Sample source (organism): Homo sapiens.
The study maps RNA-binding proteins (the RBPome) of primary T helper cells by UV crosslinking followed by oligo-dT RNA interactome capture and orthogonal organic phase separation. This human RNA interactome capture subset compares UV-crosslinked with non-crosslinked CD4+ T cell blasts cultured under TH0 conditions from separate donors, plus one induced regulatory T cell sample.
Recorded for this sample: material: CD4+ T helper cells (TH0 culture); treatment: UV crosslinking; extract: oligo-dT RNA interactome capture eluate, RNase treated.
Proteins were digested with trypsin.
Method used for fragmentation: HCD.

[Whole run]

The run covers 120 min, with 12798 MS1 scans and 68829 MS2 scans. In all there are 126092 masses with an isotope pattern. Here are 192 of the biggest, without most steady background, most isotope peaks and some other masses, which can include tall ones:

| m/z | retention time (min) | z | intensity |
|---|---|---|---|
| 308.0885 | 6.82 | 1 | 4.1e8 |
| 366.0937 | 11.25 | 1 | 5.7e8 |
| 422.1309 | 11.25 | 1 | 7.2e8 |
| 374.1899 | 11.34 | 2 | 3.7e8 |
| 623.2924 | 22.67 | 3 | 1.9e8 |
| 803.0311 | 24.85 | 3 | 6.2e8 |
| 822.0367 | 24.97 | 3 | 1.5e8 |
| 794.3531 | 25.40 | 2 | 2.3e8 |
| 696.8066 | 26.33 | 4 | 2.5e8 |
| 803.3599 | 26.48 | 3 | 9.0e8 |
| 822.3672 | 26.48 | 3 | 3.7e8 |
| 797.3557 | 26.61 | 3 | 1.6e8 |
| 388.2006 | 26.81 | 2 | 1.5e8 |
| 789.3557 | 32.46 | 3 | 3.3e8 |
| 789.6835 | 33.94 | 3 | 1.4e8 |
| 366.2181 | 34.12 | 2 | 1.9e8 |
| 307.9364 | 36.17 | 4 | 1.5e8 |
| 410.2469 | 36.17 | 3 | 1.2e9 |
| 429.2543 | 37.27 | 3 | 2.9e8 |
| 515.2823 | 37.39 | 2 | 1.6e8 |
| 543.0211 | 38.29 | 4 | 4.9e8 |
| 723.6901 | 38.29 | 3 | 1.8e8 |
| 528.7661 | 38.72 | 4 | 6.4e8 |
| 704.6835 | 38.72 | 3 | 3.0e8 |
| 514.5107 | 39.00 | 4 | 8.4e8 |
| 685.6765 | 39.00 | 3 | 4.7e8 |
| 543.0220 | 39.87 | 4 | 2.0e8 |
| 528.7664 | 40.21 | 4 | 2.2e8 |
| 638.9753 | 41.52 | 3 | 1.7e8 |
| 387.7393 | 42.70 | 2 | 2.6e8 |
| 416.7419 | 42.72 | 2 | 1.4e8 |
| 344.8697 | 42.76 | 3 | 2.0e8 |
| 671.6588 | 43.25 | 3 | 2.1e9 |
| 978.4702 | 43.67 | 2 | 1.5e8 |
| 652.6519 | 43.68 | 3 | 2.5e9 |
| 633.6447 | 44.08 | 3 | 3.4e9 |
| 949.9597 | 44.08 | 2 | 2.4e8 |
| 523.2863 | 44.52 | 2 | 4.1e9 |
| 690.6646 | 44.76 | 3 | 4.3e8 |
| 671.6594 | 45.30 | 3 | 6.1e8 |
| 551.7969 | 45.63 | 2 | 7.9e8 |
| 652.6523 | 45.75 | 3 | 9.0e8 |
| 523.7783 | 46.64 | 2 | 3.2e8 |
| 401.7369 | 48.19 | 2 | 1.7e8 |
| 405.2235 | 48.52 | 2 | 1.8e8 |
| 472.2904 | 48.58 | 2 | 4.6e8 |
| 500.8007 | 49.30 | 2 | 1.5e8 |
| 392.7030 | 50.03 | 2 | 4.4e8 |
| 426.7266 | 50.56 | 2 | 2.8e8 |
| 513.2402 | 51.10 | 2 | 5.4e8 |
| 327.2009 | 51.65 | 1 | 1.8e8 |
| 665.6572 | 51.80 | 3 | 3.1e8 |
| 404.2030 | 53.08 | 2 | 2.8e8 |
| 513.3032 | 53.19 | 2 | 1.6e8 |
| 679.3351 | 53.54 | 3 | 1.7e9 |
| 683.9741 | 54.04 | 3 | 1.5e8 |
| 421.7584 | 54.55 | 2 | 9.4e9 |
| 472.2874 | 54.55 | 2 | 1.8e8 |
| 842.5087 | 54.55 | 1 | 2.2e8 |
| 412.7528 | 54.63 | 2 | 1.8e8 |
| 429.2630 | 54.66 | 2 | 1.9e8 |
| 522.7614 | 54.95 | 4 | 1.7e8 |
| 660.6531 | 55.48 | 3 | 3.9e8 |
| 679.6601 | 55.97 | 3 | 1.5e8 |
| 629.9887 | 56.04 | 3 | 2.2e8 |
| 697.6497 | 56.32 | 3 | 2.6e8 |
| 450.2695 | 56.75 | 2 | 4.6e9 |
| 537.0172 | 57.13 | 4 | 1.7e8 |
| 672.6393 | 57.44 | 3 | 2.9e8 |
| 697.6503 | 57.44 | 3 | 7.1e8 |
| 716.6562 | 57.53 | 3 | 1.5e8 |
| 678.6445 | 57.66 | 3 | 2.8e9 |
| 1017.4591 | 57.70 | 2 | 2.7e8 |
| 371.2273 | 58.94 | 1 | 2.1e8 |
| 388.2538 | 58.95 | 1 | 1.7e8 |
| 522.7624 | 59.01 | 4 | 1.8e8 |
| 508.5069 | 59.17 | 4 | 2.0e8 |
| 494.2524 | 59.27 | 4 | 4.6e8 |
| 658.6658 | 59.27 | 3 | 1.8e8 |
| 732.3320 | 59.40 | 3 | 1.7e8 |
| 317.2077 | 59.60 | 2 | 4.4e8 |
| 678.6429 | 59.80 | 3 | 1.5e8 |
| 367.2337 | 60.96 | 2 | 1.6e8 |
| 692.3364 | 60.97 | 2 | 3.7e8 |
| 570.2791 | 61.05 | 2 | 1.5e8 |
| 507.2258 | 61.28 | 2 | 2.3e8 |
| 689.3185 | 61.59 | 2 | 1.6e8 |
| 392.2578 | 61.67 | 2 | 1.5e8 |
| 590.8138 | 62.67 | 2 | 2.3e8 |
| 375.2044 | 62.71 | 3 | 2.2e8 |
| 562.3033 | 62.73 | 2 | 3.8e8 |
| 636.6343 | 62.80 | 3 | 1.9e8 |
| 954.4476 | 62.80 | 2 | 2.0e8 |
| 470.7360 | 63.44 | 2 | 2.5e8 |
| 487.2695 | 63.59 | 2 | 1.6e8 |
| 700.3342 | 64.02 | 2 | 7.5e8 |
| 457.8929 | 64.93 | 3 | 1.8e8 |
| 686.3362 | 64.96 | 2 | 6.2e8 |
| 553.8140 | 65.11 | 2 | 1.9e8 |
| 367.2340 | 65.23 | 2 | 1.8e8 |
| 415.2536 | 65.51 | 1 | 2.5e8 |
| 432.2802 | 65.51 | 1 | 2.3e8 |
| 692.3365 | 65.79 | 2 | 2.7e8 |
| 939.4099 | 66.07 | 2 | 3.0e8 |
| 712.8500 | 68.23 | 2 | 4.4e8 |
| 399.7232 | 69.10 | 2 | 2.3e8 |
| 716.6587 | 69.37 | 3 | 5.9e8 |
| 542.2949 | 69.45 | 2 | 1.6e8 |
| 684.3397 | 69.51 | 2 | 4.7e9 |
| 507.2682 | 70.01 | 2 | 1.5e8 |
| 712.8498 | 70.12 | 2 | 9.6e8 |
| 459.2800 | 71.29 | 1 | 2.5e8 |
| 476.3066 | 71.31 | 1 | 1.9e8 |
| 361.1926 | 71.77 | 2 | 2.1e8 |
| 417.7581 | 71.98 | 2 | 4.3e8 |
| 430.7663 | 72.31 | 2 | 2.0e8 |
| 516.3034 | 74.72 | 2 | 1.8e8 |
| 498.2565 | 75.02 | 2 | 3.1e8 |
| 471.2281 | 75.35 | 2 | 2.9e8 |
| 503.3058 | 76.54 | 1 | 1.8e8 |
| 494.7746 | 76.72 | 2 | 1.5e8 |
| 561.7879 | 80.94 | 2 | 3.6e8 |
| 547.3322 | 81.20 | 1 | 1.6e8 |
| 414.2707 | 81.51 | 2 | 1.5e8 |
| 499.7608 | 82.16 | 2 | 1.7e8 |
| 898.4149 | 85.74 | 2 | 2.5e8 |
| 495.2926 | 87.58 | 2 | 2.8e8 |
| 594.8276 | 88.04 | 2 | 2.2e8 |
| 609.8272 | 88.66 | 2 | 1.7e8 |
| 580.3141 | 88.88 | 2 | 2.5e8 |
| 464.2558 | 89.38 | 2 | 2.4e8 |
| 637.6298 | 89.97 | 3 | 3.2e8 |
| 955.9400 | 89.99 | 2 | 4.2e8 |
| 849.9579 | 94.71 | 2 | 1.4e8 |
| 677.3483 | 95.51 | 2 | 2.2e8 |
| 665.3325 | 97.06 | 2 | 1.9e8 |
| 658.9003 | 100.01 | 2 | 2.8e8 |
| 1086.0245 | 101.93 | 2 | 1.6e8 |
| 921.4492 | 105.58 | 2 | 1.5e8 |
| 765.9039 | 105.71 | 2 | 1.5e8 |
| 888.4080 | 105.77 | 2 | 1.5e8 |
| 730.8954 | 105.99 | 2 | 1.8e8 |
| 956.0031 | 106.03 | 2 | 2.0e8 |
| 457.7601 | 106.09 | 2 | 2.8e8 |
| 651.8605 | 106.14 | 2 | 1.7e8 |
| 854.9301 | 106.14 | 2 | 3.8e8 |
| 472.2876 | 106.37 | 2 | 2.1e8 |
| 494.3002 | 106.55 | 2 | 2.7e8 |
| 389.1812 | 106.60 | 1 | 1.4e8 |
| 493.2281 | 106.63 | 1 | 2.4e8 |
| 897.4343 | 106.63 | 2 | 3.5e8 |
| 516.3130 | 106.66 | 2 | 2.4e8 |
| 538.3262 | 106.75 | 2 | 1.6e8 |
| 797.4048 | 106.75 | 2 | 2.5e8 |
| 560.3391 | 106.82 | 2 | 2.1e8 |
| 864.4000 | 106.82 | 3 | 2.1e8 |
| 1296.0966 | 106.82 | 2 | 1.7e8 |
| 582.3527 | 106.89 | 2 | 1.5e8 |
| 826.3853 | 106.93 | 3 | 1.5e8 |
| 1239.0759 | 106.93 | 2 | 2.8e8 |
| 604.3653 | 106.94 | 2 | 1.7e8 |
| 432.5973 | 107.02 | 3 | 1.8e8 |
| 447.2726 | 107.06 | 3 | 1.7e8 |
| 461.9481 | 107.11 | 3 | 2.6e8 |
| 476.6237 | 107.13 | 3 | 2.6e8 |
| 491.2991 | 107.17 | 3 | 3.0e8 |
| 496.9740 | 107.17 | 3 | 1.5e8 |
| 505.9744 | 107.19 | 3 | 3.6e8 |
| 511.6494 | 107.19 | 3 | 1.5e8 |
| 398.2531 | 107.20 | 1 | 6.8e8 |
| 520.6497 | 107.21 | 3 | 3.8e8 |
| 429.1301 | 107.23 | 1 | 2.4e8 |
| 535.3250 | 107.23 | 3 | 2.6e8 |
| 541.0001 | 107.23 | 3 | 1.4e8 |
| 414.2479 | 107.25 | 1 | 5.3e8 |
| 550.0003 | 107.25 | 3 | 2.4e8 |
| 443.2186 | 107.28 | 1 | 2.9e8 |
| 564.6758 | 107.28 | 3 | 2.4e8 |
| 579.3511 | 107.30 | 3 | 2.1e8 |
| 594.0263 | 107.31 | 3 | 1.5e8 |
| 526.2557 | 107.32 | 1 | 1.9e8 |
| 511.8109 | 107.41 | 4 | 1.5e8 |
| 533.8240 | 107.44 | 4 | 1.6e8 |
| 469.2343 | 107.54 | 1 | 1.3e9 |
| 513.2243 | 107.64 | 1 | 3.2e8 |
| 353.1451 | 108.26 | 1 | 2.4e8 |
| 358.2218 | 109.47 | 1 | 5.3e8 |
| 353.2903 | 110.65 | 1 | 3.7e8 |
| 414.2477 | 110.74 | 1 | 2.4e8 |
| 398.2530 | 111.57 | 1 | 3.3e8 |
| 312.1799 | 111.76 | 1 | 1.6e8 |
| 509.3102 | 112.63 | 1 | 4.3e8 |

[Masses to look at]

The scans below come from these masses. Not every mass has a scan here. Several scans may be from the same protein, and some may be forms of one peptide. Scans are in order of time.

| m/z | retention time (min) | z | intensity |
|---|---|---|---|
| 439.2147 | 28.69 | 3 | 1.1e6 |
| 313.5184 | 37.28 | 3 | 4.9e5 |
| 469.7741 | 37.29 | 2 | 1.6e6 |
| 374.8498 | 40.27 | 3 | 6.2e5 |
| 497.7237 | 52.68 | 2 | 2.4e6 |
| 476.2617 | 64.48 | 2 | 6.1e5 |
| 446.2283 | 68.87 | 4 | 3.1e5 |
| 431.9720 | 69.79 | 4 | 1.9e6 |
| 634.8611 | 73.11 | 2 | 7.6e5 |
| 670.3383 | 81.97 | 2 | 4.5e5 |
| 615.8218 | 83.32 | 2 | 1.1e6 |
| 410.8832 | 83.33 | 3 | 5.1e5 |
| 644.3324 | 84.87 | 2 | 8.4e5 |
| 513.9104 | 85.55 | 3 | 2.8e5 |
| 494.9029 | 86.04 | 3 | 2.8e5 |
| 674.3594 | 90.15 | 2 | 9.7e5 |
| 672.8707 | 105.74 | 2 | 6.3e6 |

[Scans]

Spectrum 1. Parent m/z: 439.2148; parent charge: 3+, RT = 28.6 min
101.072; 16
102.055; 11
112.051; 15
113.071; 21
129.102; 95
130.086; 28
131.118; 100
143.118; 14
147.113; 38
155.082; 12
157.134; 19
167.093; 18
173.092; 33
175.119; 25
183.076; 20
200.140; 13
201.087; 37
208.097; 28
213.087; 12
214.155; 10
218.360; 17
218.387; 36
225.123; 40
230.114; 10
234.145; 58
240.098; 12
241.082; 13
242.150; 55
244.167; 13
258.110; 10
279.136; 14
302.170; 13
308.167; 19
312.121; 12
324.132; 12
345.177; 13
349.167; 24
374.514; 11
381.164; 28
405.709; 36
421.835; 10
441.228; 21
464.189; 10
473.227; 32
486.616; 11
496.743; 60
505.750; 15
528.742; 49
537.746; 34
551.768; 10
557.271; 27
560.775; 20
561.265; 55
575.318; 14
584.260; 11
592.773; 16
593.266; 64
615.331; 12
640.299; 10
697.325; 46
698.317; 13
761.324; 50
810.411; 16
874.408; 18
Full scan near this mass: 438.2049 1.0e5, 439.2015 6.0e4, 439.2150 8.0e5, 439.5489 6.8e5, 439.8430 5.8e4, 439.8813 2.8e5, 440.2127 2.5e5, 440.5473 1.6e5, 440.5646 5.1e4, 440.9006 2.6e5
Fragment annotation: y1 147.113; y2 234.145; y4 557.271; y4^2 279.136; y6 761.324; y6^2 381.164; y7 874.408; y8^2 473.227; y9^2 537.746; b2 242.150; y1-H2O 129.102; y1-NH3 130.086; y3-H2O 345.177; y3-H2O^2 173.092; y6-CH4SO 697.325; y6-CH4SO^2 349.167; y7-CH4SO 810.411; y8-CH4SO^2 441.228; y9-CH4SO^2 505.750; y9-H2O^2 528.742; y10-H2O^2 592.773; y10-NH3^2 593.266; b2-NH3 225.123; a2 214.155; Imm-Q 101.072; Imm-E 102.055
Proposed peptides:
#1 LQEALGM(ox)H(cam)ESK, 0.70
Protein: ATP-dependent RNA helicase DHX30 (DHX30, Q7L2E3), if the peptide is right

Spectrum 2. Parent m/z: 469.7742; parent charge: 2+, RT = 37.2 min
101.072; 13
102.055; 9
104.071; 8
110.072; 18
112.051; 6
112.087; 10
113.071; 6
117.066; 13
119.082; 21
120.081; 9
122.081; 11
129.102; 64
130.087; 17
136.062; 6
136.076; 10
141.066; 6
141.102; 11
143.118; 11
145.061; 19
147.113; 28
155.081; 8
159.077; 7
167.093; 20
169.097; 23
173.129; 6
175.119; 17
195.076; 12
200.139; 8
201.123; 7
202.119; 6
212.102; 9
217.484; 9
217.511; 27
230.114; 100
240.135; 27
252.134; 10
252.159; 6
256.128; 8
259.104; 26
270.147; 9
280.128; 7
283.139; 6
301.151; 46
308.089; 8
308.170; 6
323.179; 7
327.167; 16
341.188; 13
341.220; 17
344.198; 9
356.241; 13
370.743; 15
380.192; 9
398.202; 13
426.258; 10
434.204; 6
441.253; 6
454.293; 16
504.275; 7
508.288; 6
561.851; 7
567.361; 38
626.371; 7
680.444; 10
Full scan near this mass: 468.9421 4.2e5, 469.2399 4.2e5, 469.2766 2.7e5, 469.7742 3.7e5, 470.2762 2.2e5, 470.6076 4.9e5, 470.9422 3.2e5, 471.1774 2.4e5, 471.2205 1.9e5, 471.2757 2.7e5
Fragment annotation: y1 147.113; y4 567.361; y5 680.444; y7^2 426.258; b2 145.061; b3 259.104; y1-H2O 129.102; y1-NH3 130.087; a2 117.066; internal NIL 341.220; Imm-H 110.072
Proposed peptides:
#1 SGNILLH(cam)K, 0.75
Protein: ATP-dependent RNA helicase DHX30 (DHX30, Q7L2E3), if the peptide is right

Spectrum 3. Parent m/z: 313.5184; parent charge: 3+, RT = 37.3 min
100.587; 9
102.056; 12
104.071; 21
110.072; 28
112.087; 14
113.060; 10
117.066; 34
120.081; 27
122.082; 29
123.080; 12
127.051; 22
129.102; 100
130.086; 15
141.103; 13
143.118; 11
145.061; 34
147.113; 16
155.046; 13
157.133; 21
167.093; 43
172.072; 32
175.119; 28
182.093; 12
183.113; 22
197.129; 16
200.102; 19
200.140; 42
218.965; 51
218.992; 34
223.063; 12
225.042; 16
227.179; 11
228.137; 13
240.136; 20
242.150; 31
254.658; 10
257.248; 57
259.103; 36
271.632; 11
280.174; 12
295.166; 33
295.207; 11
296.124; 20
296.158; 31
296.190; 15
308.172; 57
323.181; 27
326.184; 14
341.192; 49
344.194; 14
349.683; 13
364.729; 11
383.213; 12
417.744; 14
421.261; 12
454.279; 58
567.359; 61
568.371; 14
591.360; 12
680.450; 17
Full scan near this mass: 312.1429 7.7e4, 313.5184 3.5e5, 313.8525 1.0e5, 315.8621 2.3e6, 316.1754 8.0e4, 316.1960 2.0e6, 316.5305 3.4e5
Fragment annotation: y1 147.113; y2 341.192; y3 454.279; y4 567.359; y5 680.450; b2 145.061; b3 259.103; y1-H2O 129.102; y1-NH3 130.086; y2-H2O 323.181; y7-NH3^2 417.744; b2-H2O 127.051; a2 117.066; Imm-H 110.072
Proposed peptides:
#1 SGNILLH(cam)K, 0.90
Protein: ATP-dependent RNA helicase DHX30 (DHX30, Q7L2E3)

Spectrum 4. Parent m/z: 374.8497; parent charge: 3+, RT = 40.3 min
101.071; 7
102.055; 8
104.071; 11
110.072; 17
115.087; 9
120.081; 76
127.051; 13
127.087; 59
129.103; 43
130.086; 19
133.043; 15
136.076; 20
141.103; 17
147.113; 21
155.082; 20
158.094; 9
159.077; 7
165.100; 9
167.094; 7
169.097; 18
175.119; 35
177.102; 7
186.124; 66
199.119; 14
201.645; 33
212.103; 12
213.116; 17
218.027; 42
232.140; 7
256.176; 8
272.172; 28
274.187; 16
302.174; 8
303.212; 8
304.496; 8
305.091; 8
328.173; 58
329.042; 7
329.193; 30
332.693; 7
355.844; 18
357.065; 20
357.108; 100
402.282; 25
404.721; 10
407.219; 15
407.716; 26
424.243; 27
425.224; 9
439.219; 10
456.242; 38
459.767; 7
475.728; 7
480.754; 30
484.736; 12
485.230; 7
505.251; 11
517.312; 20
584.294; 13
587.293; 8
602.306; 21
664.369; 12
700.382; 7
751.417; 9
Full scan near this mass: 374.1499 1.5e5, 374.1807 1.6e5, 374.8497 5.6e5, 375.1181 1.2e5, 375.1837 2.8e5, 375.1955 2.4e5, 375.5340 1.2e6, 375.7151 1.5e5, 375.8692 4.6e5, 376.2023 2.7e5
Fragment annotation: y1 147.113; y2 303.212; y3 402.282; y3^2 201.645; y4 517.312; y5^2 332.693; y6 751.417; y7^2 404.721; y8^2 484.736; y9^3 355.844; b2 155.082; y1-H2O 129.103; y1-NH3 130.086; y8-H2O^2 475.728; a2 127.087; internal C(cam)GS 305.091; Imm-F 120.081; Imm-C(cam) 133.043
Proposed peptides:
#1 GPC(cam)GSFDVRK, 0.99
Protein: ATP-dependent RNA helicase DHX30 (DHX30, Q7L2E3)

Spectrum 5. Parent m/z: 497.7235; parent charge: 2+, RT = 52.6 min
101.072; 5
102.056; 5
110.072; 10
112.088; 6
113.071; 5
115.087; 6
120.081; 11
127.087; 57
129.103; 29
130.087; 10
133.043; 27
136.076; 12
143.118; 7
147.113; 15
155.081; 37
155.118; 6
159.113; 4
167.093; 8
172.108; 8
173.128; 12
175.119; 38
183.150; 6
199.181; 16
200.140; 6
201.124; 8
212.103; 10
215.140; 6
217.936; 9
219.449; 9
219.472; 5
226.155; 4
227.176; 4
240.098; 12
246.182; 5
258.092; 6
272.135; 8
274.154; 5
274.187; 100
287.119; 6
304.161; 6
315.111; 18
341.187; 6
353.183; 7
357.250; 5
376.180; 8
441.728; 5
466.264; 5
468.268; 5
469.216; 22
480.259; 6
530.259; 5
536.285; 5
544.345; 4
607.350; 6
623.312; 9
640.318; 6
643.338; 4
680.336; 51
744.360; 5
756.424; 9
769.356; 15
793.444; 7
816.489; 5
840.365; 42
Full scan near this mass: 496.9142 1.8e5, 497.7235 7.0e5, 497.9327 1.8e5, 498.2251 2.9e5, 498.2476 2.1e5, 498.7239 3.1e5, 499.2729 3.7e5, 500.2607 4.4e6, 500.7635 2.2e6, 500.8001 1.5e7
Against scan 4, the neutral mass is about 128.09 Da lighter. The peaks in common include scan 4's b2. Moved by the same mass: that scan's y2 to 175.119 (y1 here), y3 to 274.187 (y2 here), y6 to 623.312 (y5 here).
Fragment annotation: y1 175.119; y2 274.187; y4 536.285; y5 623.312; y6 680.336; y7 840.365; y8^2 469.216; b2 155.081; b3 315.111; a2 127.087; a3 287.119; internal PC(cam) 258.092; Imm-R-NH3 112.088; Imm-F 120.081; Imm-C(cam) 133.043
Proposed peptides:
#1 GPC(cam)GSFDVR, 0.99
Protein: ATP-dependent RNA helicase DHX30 (DHX30, Q7L2E3)

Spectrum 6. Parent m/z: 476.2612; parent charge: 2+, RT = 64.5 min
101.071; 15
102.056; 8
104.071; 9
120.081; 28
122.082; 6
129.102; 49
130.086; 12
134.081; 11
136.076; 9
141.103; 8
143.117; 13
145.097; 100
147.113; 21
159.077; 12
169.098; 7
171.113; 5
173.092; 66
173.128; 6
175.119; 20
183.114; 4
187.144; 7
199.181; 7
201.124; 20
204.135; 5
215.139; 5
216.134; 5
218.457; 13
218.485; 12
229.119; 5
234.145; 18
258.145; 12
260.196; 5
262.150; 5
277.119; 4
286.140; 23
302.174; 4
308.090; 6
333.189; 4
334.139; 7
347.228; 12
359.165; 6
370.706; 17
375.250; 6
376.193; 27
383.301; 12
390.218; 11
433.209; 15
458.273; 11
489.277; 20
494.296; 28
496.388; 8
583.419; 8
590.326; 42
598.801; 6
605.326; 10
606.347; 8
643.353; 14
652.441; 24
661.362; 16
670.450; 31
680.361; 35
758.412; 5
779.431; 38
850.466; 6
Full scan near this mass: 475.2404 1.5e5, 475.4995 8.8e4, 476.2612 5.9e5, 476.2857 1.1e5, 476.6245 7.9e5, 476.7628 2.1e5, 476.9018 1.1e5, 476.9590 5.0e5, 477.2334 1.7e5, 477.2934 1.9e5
Fragment annotation: y1 147.113; y2 234.145; y3 347.228; y4 494.296; y5 680.361; y6 779.431; y6^2 390.218; y7 850.466; b2 173.092; y1-H2O 129.102; y1-NH3 130.086; y2-H2O 216.134; a2 145.097; internal VE(cam)F 433.209; Imm-F 120.081
Proposed peptides:
#1 TAVE(cam)FLSK, 0.90
Protein: ATP-dependent RNA helicase DHX30 (DHX30, Q7L2E3)

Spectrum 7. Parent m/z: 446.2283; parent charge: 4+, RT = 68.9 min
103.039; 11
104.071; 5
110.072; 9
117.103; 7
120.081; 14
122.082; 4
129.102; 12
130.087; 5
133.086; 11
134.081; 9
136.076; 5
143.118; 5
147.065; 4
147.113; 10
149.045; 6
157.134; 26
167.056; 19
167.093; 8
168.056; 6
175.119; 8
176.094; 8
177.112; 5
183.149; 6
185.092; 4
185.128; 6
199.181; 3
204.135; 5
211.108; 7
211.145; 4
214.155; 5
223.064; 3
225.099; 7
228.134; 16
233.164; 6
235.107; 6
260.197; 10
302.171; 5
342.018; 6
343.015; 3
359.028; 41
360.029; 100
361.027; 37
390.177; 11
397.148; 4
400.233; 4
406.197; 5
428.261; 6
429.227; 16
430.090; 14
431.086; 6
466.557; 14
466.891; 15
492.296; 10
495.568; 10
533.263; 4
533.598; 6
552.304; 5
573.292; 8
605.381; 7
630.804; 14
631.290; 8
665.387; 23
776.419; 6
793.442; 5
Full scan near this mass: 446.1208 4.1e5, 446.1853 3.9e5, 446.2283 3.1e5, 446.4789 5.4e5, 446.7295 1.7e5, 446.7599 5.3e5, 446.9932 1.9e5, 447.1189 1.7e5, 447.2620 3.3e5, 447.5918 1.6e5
Fragment annotation: y1 175.119; y4 492.296; y5 605.381; y6^2 400.233; y10^2 573.292; y11^2 630.804; y12^3 466.557; y13^3 495.568; y14^3 533.263; b2 185.128; a2 157.134; Imm-H 110.072; Imm-F 120.081; y12^3+i 466.891; y14^3+i 533.598
Proposed peptides:
#1 ALLSHDSGSDH(cam)LAFVR, 0.70
Protein: ATP-dependent RNA helicase DHX30 (DHX30, Q7L2E3), if the peptide is right

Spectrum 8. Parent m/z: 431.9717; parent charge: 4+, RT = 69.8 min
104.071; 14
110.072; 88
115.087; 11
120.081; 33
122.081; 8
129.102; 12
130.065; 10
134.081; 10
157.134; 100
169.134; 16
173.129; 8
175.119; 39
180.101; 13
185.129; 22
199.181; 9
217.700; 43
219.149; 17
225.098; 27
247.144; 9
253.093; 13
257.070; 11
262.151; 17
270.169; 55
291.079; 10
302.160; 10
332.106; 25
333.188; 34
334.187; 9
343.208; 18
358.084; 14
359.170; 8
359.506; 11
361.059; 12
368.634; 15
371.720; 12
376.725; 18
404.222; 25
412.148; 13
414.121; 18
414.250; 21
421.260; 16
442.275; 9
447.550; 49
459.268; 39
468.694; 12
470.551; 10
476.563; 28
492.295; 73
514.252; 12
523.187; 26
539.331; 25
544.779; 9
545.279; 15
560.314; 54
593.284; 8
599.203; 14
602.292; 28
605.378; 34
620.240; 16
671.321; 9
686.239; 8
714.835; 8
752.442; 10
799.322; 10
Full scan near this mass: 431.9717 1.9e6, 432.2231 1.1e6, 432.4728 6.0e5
Fragment annotation: y1 175.119; y3 421.260; y4 492.295; y5 605.378; y6^2 371.720; y10^2 544.779; y11^2 602.292; y12^3 447.550; y13^3 476.563; y14^3 514.252; b2 185.129; y11-H2O^2 593.284; a2 157.134; internal FV-CO 219.149; internal SH 225.098; internal FV 247.144; internal HD 253.093; Imm-H 110.072; Imm-F 120.081
Proposed peptides:
#1 ALLSHDSGSDHLAFVR, 0.99
Protein: ATP-dependent RNA helicase DHX30 (DHX30, Q7L2E3)

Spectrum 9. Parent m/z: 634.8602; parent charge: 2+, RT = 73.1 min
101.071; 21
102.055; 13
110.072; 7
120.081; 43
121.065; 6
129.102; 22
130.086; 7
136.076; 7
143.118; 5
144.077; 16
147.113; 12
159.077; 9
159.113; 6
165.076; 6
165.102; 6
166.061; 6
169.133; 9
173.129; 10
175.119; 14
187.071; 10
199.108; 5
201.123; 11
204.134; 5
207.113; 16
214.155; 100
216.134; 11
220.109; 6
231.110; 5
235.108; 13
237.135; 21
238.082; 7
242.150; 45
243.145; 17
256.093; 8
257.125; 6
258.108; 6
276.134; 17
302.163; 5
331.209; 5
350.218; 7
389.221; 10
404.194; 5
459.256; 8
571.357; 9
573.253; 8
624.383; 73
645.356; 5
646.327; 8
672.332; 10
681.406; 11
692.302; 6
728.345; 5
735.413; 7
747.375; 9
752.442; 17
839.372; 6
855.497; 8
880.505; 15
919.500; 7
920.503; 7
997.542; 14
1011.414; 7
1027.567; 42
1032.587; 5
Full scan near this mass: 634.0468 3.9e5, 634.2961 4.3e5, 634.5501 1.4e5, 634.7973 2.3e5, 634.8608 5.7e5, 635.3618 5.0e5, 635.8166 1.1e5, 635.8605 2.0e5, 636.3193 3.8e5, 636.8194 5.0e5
Fragment annotation: y1 175.119; y3 331.209; y6 624.383; y7 752.442; y8 880.505; y9 1027.567; b2 242.150; b3 389.221; y7-NH3 735.413; b8-H2O 920.503; a1 101.071; a2 214.155; internal QQ 257.125; internal FQ 276.134; internal FQQ 404.194; Imm-F 120.081
Proposed peptides:
#1 (cam)-AIFQQPPVGVR, 0.60
Protein: ATP-dependent RNA helicase DHX30 (DHX30, Q7L2E3), if the peptide is right

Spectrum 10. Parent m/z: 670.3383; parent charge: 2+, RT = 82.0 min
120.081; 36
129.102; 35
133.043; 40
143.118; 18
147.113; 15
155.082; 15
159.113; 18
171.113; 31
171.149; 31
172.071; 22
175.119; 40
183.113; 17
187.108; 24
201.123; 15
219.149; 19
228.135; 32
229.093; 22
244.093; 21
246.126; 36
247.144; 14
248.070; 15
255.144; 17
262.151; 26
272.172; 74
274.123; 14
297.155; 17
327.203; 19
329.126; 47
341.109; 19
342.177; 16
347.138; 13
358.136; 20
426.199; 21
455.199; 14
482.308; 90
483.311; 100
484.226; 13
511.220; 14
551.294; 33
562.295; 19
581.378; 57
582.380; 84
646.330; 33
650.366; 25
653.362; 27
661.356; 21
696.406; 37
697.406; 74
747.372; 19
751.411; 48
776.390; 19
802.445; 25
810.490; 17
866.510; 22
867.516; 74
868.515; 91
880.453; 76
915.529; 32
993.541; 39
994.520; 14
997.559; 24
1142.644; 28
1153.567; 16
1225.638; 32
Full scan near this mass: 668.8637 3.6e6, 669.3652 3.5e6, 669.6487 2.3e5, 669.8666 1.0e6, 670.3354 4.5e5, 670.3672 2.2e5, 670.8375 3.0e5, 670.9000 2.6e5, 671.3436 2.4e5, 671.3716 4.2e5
Fragment annotation: y1 175.119; y2 262.151; y4 551.294; y5 650.366; y6 751.411; y7 880.453; y8 993.541; y9 1153.567; b2 187.108; b3 347.138; b3-H2O 329.126; a2 159.113; Imm-C(cam) 133.043
Proposed peptides:
#1 VSC(cam)LETVW(kyn)VSR, 0.90
Protein: ATP-dependent RNA helicase DHX30 (DHX30, Q7L2E3)

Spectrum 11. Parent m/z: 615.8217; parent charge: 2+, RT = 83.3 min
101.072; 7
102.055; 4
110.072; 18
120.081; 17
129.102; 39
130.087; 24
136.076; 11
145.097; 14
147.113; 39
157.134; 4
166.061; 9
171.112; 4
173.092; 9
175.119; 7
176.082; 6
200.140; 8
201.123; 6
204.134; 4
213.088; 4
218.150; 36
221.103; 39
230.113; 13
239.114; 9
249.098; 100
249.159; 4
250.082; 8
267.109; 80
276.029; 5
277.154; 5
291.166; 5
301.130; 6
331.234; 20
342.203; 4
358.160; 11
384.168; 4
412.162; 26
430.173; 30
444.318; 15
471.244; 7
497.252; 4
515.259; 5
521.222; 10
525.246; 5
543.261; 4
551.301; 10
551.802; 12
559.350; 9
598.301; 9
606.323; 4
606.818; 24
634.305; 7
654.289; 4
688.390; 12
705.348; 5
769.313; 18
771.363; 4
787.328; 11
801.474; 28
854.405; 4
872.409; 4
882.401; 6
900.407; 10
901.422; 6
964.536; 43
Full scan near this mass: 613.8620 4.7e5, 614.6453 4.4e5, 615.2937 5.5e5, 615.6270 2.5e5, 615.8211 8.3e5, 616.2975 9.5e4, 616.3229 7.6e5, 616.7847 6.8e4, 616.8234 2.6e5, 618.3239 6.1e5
Fragment annotation: y1 147.113; y2 218.150; y3 331.234; y4 444.318; y5 559.350; y6 688.390; y7 801.474; y8 964.536; y9^2 551.301; b2 267.109; b3 430.173; b4 543.261; b6 787.328; b7 900.407; y1-H2O 129.102; y1-NH3 130.087; y2-H2O 200.140; y2-NH3 201.123; b2-H2O 249.098; b3-H2O 412.162; b4-H2O 525.246; b5-H2O 654.289; b6-H2O 769.313; b7-H2O 882.401; a1 102.055; a2 239.114; a4 515.259; a7 872.409; parent-H2O^2 606.818; internal YL-CO 249.159; internal YL 277.154; internal HY 301.130; internal DIL 342.203; internal LED 358.160; internal LEDI 471.244; internal YLED 521.222; Imm-H 110.072; Imm-Y 136.076; y9^2+i 551.802
Proposed peptides:
#1 EHYLEDILAK, 0.99
Protein: ATP-dependent RNA helicase DHX30 (DHX30, Q7L2E3)

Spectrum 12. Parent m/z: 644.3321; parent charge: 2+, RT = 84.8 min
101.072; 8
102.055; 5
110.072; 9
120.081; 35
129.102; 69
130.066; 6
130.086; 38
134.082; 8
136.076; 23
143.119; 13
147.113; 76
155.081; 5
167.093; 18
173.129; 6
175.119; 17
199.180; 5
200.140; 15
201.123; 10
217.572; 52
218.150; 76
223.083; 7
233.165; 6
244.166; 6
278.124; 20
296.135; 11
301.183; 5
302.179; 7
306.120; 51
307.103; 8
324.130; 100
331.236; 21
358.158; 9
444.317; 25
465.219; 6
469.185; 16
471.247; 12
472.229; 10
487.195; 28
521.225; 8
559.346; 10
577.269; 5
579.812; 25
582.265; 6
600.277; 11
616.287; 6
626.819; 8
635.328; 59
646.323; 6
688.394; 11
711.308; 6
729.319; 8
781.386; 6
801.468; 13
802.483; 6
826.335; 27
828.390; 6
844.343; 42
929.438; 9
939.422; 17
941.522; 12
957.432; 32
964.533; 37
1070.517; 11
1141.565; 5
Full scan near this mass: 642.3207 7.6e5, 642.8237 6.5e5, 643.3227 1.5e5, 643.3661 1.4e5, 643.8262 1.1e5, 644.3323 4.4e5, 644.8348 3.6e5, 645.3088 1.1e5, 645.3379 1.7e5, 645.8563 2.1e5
Relative to scan 11, the neutral mass is about 57.02 Da heavier. The peaks in common include that scan's y1, y2, y3, y4, y5, y6, y7 and y8. Shifted by that mass: scan 11's b2 to 324.130, b3 to 487.195, b4 to 600.277, b6 to 844.343, b7 to 957.432.
Fragment annotation: y1 147.113; y2 218.150; y3 331.236; y4 444.317; y5 559.346; y6 688.394; y7 801.468; y8 964.533; y9^2 579.812; b2 324.130; b3 487.195; b4 600.277; b5 729.319; b6 844.343; b7 957.432; b8 1070.517; b9 1141.565; y1-H2O 129.102; y1-NH3 130.086; y2-H2O 200.140; y2-NH3 201.123; b2-H2O 306.120; b3-H2O 469.185; b4-H2O 582.265; b5-H2O 711.308; b6-H2O 826.335; b7-H2O 939.422; a1 102.055; a2 296.135; a7 929.438; parent-H2O^2 635.328; internal LEDI 471.247; internal YLED 521.225; Imm-H 110.072; Imm-Y 136.076
Proposed peptides:
#1 EH(cam)YLEDILAK, 0.70
Protein: ATP-dependent RNA helicase DHX30 (DHX30, Q7L2E3), if the peptide is right

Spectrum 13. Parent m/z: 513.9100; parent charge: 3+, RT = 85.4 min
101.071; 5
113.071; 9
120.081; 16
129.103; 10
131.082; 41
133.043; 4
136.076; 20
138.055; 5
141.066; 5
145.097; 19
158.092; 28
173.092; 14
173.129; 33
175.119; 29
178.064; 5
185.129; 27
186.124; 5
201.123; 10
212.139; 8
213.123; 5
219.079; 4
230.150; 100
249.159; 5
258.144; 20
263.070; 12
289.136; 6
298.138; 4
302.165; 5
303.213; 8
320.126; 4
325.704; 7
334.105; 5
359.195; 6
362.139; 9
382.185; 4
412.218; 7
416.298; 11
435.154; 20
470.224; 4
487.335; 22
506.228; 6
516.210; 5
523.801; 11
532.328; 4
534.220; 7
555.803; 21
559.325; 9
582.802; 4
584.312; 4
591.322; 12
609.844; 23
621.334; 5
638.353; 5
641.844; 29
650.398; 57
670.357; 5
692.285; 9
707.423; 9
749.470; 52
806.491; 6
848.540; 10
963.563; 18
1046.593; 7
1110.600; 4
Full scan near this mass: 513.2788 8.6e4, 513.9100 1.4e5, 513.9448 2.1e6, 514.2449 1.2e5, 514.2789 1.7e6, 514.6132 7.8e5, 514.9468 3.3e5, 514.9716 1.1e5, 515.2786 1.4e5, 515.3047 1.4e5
Fragment annotation: y1 175.119; y4 532.328; y9^2 582.802; y1-NH3 158.092; a1 133.043; Imm-Q 101.071; Imm-F 120.081; Imm-Y 136.076
Proposed peptides:
#1 C(cam)QSGFAYH(cam)LFPR, 0.35
Protein: ATP-dependent RNA helicase DHX30 (DHX30, Q7L2E3), if the peptide is right

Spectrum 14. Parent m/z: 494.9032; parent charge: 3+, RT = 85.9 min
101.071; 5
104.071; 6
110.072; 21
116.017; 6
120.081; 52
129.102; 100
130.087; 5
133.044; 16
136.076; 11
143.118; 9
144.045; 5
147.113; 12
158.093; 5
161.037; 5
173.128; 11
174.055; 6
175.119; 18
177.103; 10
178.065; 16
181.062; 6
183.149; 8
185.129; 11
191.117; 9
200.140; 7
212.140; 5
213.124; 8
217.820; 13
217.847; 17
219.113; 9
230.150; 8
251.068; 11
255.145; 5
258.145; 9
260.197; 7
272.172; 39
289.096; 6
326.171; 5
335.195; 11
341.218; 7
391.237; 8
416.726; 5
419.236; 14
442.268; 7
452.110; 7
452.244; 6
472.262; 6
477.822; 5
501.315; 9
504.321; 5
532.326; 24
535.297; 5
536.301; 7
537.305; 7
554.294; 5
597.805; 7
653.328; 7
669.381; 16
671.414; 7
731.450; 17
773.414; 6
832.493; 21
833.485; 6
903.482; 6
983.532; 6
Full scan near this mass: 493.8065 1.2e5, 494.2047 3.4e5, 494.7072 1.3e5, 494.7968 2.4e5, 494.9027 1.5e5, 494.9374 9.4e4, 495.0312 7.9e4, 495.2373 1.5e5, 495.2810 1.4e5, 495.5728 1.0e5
Fragment annotation: y1 175.119; y2 272.172; y3 419.236; y4 532.326; y5 669.381; y5^2 335.195; y6^2 416.726; y7 903.482; y7^2 452.244; y9^2 554.294; y10^2 597.805; b2 289.096; y1-NH3 158.093; y2-NH3 255.145; y11-NH3^2 653.328; a1 133.044; Imm-Q 101.071; Imm-H 110.072; Imm-F 120.081; Imm-Y 136.076
Proposed peptides:
#1 C(cam)QSGFAYHLFPR, 0.99
Protein: ATP-dependent RNA helicase DHX30 (DHX30, Q7L2E3)

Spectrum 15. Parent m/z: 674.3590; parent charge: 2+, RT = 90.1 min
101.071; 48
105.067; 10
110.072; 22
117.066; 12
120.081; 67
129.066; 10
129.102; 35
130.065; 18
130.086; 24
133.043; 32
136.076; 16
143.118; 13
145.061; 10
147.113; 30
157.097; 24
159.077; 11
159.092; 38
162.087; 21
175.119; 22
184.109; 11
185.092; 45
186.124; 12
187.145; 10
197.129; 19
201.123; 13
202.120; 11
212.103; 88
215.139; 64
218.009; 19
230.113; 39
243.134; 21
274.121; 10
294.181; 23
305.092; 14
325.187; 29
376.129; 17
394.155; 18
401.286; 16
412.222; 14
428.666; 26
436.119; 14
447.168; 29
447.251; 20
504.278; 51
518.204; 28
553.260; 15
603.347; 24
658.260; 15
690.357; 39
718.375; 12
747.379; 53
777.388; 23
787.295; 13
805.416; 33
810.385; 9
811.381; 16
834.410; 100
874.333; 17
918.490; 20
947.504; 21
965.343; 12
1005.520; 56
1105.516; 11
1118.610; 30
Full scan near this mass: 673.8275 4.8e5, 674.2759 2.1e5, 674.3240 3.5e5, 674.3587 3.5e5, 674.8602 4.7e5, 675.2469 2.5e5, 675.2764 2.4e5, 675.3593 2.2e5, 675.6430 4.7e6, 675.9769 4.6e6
Fragment annotation: y1 175.119; y3 401.286; y5 603.347; y6 718.375; y7 805.416; y8 918.490; y9 1005.520; y10 1118.610; b1 129.066; b2 230.113; b2-H2O 212.103; b3-H2O 325.187; b4-H2O 412.222; a1 101.071; a2 202.120
Proposed peptides:
#1 (cam)-ATISLSDSDLLR, 0.80
Protein: ATP-dependent RNA helicase DHX30 (DHX30, Q7L2E3), if the peptide is right

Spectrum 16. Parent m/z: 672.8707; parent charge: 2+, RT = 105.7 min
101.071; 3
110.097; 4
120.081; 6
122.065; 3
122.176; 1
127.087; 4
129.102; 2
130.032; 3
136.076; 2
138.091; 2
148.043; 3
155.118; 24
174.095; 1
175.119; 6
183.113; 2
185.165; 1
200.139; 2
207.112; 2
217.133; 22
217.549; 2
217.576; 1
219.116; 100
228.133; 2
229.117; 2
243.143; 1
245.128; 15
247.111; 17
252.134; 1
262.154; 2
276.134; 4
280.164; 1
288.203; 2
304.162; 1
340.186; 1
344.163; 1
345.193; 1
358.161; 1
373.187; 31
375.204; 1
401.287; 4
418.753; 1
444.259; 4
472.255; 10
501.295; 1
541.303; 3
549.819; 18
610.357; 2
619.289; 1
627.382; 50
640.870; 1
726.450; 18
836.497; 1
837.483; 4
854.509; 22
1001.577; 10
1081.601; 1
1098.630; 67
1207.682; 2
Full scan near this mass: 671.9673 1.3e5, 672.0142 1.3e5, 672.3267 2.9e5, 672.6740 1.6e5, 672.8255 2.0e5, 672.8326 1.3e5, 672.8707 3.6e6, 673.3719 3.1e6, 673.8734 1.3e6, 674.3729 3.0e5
Fragment annotation: y1 175.119; y2 288.203; y3 401.287; y5 627.382; y6 726.450; y7 854.509; y8 1001.577; y8^2 501.295; y9 1098.630; y9^2 549.819; b2 247.111; b3 344.163; b5 619.289; y5-NH3 610.357; y7-H2O 836.497; y7-NH3 837.483; y7-H2O^2 418.753; y9-NH3 1081.601; y9-NH3^2 541.303; b2-CH4SO 183.113; b3-CH4SO 280.164; a2 219.116; parent-CH4SO^2 640.870; internal QV-CO 200.139; internal PF-CO 217.133; internal QV 228.133; internal PF 245.128; internal FQ 276.134; internal PEI 340.186; internal PFQ 373.187; internal FQV 375.204; internal VPFQ 472.255; Imm-Q 101.071; Imm-F 120.081
Proposed peptides:
#1 M(ox)VPFQVPEILR, 0.99
Protein: ATP-dependent RNA helicase DHX30 (DHX30, Q7L2E3)

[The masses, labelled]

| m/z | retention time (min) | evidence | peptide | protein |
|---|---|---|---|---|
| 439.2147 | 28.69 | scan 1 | LQEALGM(ox)H(cam)ESK (uncertain) | DHX30, if the peptide is right |
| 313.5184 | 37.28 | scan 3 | SGNILLH(cam)K | DHX30 |
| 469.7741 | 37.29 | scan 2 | SGNILLH(cam)K (uncertain) | DHX30, if the peptide is right |
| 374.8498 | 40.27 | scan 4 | GPC(cam)GSFDVRK | DHX30 |
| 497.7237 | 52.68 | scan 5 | GPC(cam)GSFDVR | DHX30 |
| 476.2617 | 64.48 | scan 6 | TAVE(cam)FLSK | DHX30 |
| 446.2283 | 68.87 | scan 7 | ALLSHDSGSDH(cam)LAFVR (uncertain) | DHX30, if the peptide is right |
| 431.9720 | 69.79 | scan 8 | ALLSHDSGSDHLAFVR | DHX30 |
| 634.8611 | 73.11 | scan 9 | (cam)-AIFQQPPVGVR (uncertain) | DHX30, if the peptide is right |
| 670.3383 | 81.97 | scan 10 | VSC(cam)LETVW(kyn)VSR | DHX30 |
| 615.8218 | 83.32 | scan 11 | EHYLEDILAK | DHX30 |
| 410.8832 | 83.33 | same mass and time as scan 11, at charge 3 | EHYLEDILAK | DHX30 |
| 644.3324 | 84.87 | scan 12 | EH(cam)YLEDILAK (uncertain) | DHX30, if the peptide is right |
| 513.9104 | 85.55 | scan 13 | C(cam)QSGFAYH(cam)LFPR (only a guess) | DHX30, if the peptide is right |
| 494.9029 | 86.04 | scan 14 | C(cam)QSGFAYHLFPR | DHX30 |
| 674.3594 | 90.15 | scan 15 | (cam)-ATISLSDSDLLR (uncertain) | DHX30, if the peptide is right |
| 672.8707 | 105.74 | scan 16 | M(ox)VPFQVPEILR | DHX30 |

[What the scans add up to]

- Scans 3, 4, 5, 6, 8, 10, 11, 14 and 16: 9 peptides of ATP-dependent RNA helicase DHX30 (DHX30, Q7L2E3). These scans cover residues 620-629, 763-773, 786-797, 803-813, 831-838, 926-941, 1052-1059 and 1181-1190 of its 1194 residues. Scans 1, 2, 7, 9, 12, 13 and 15 may belong here too.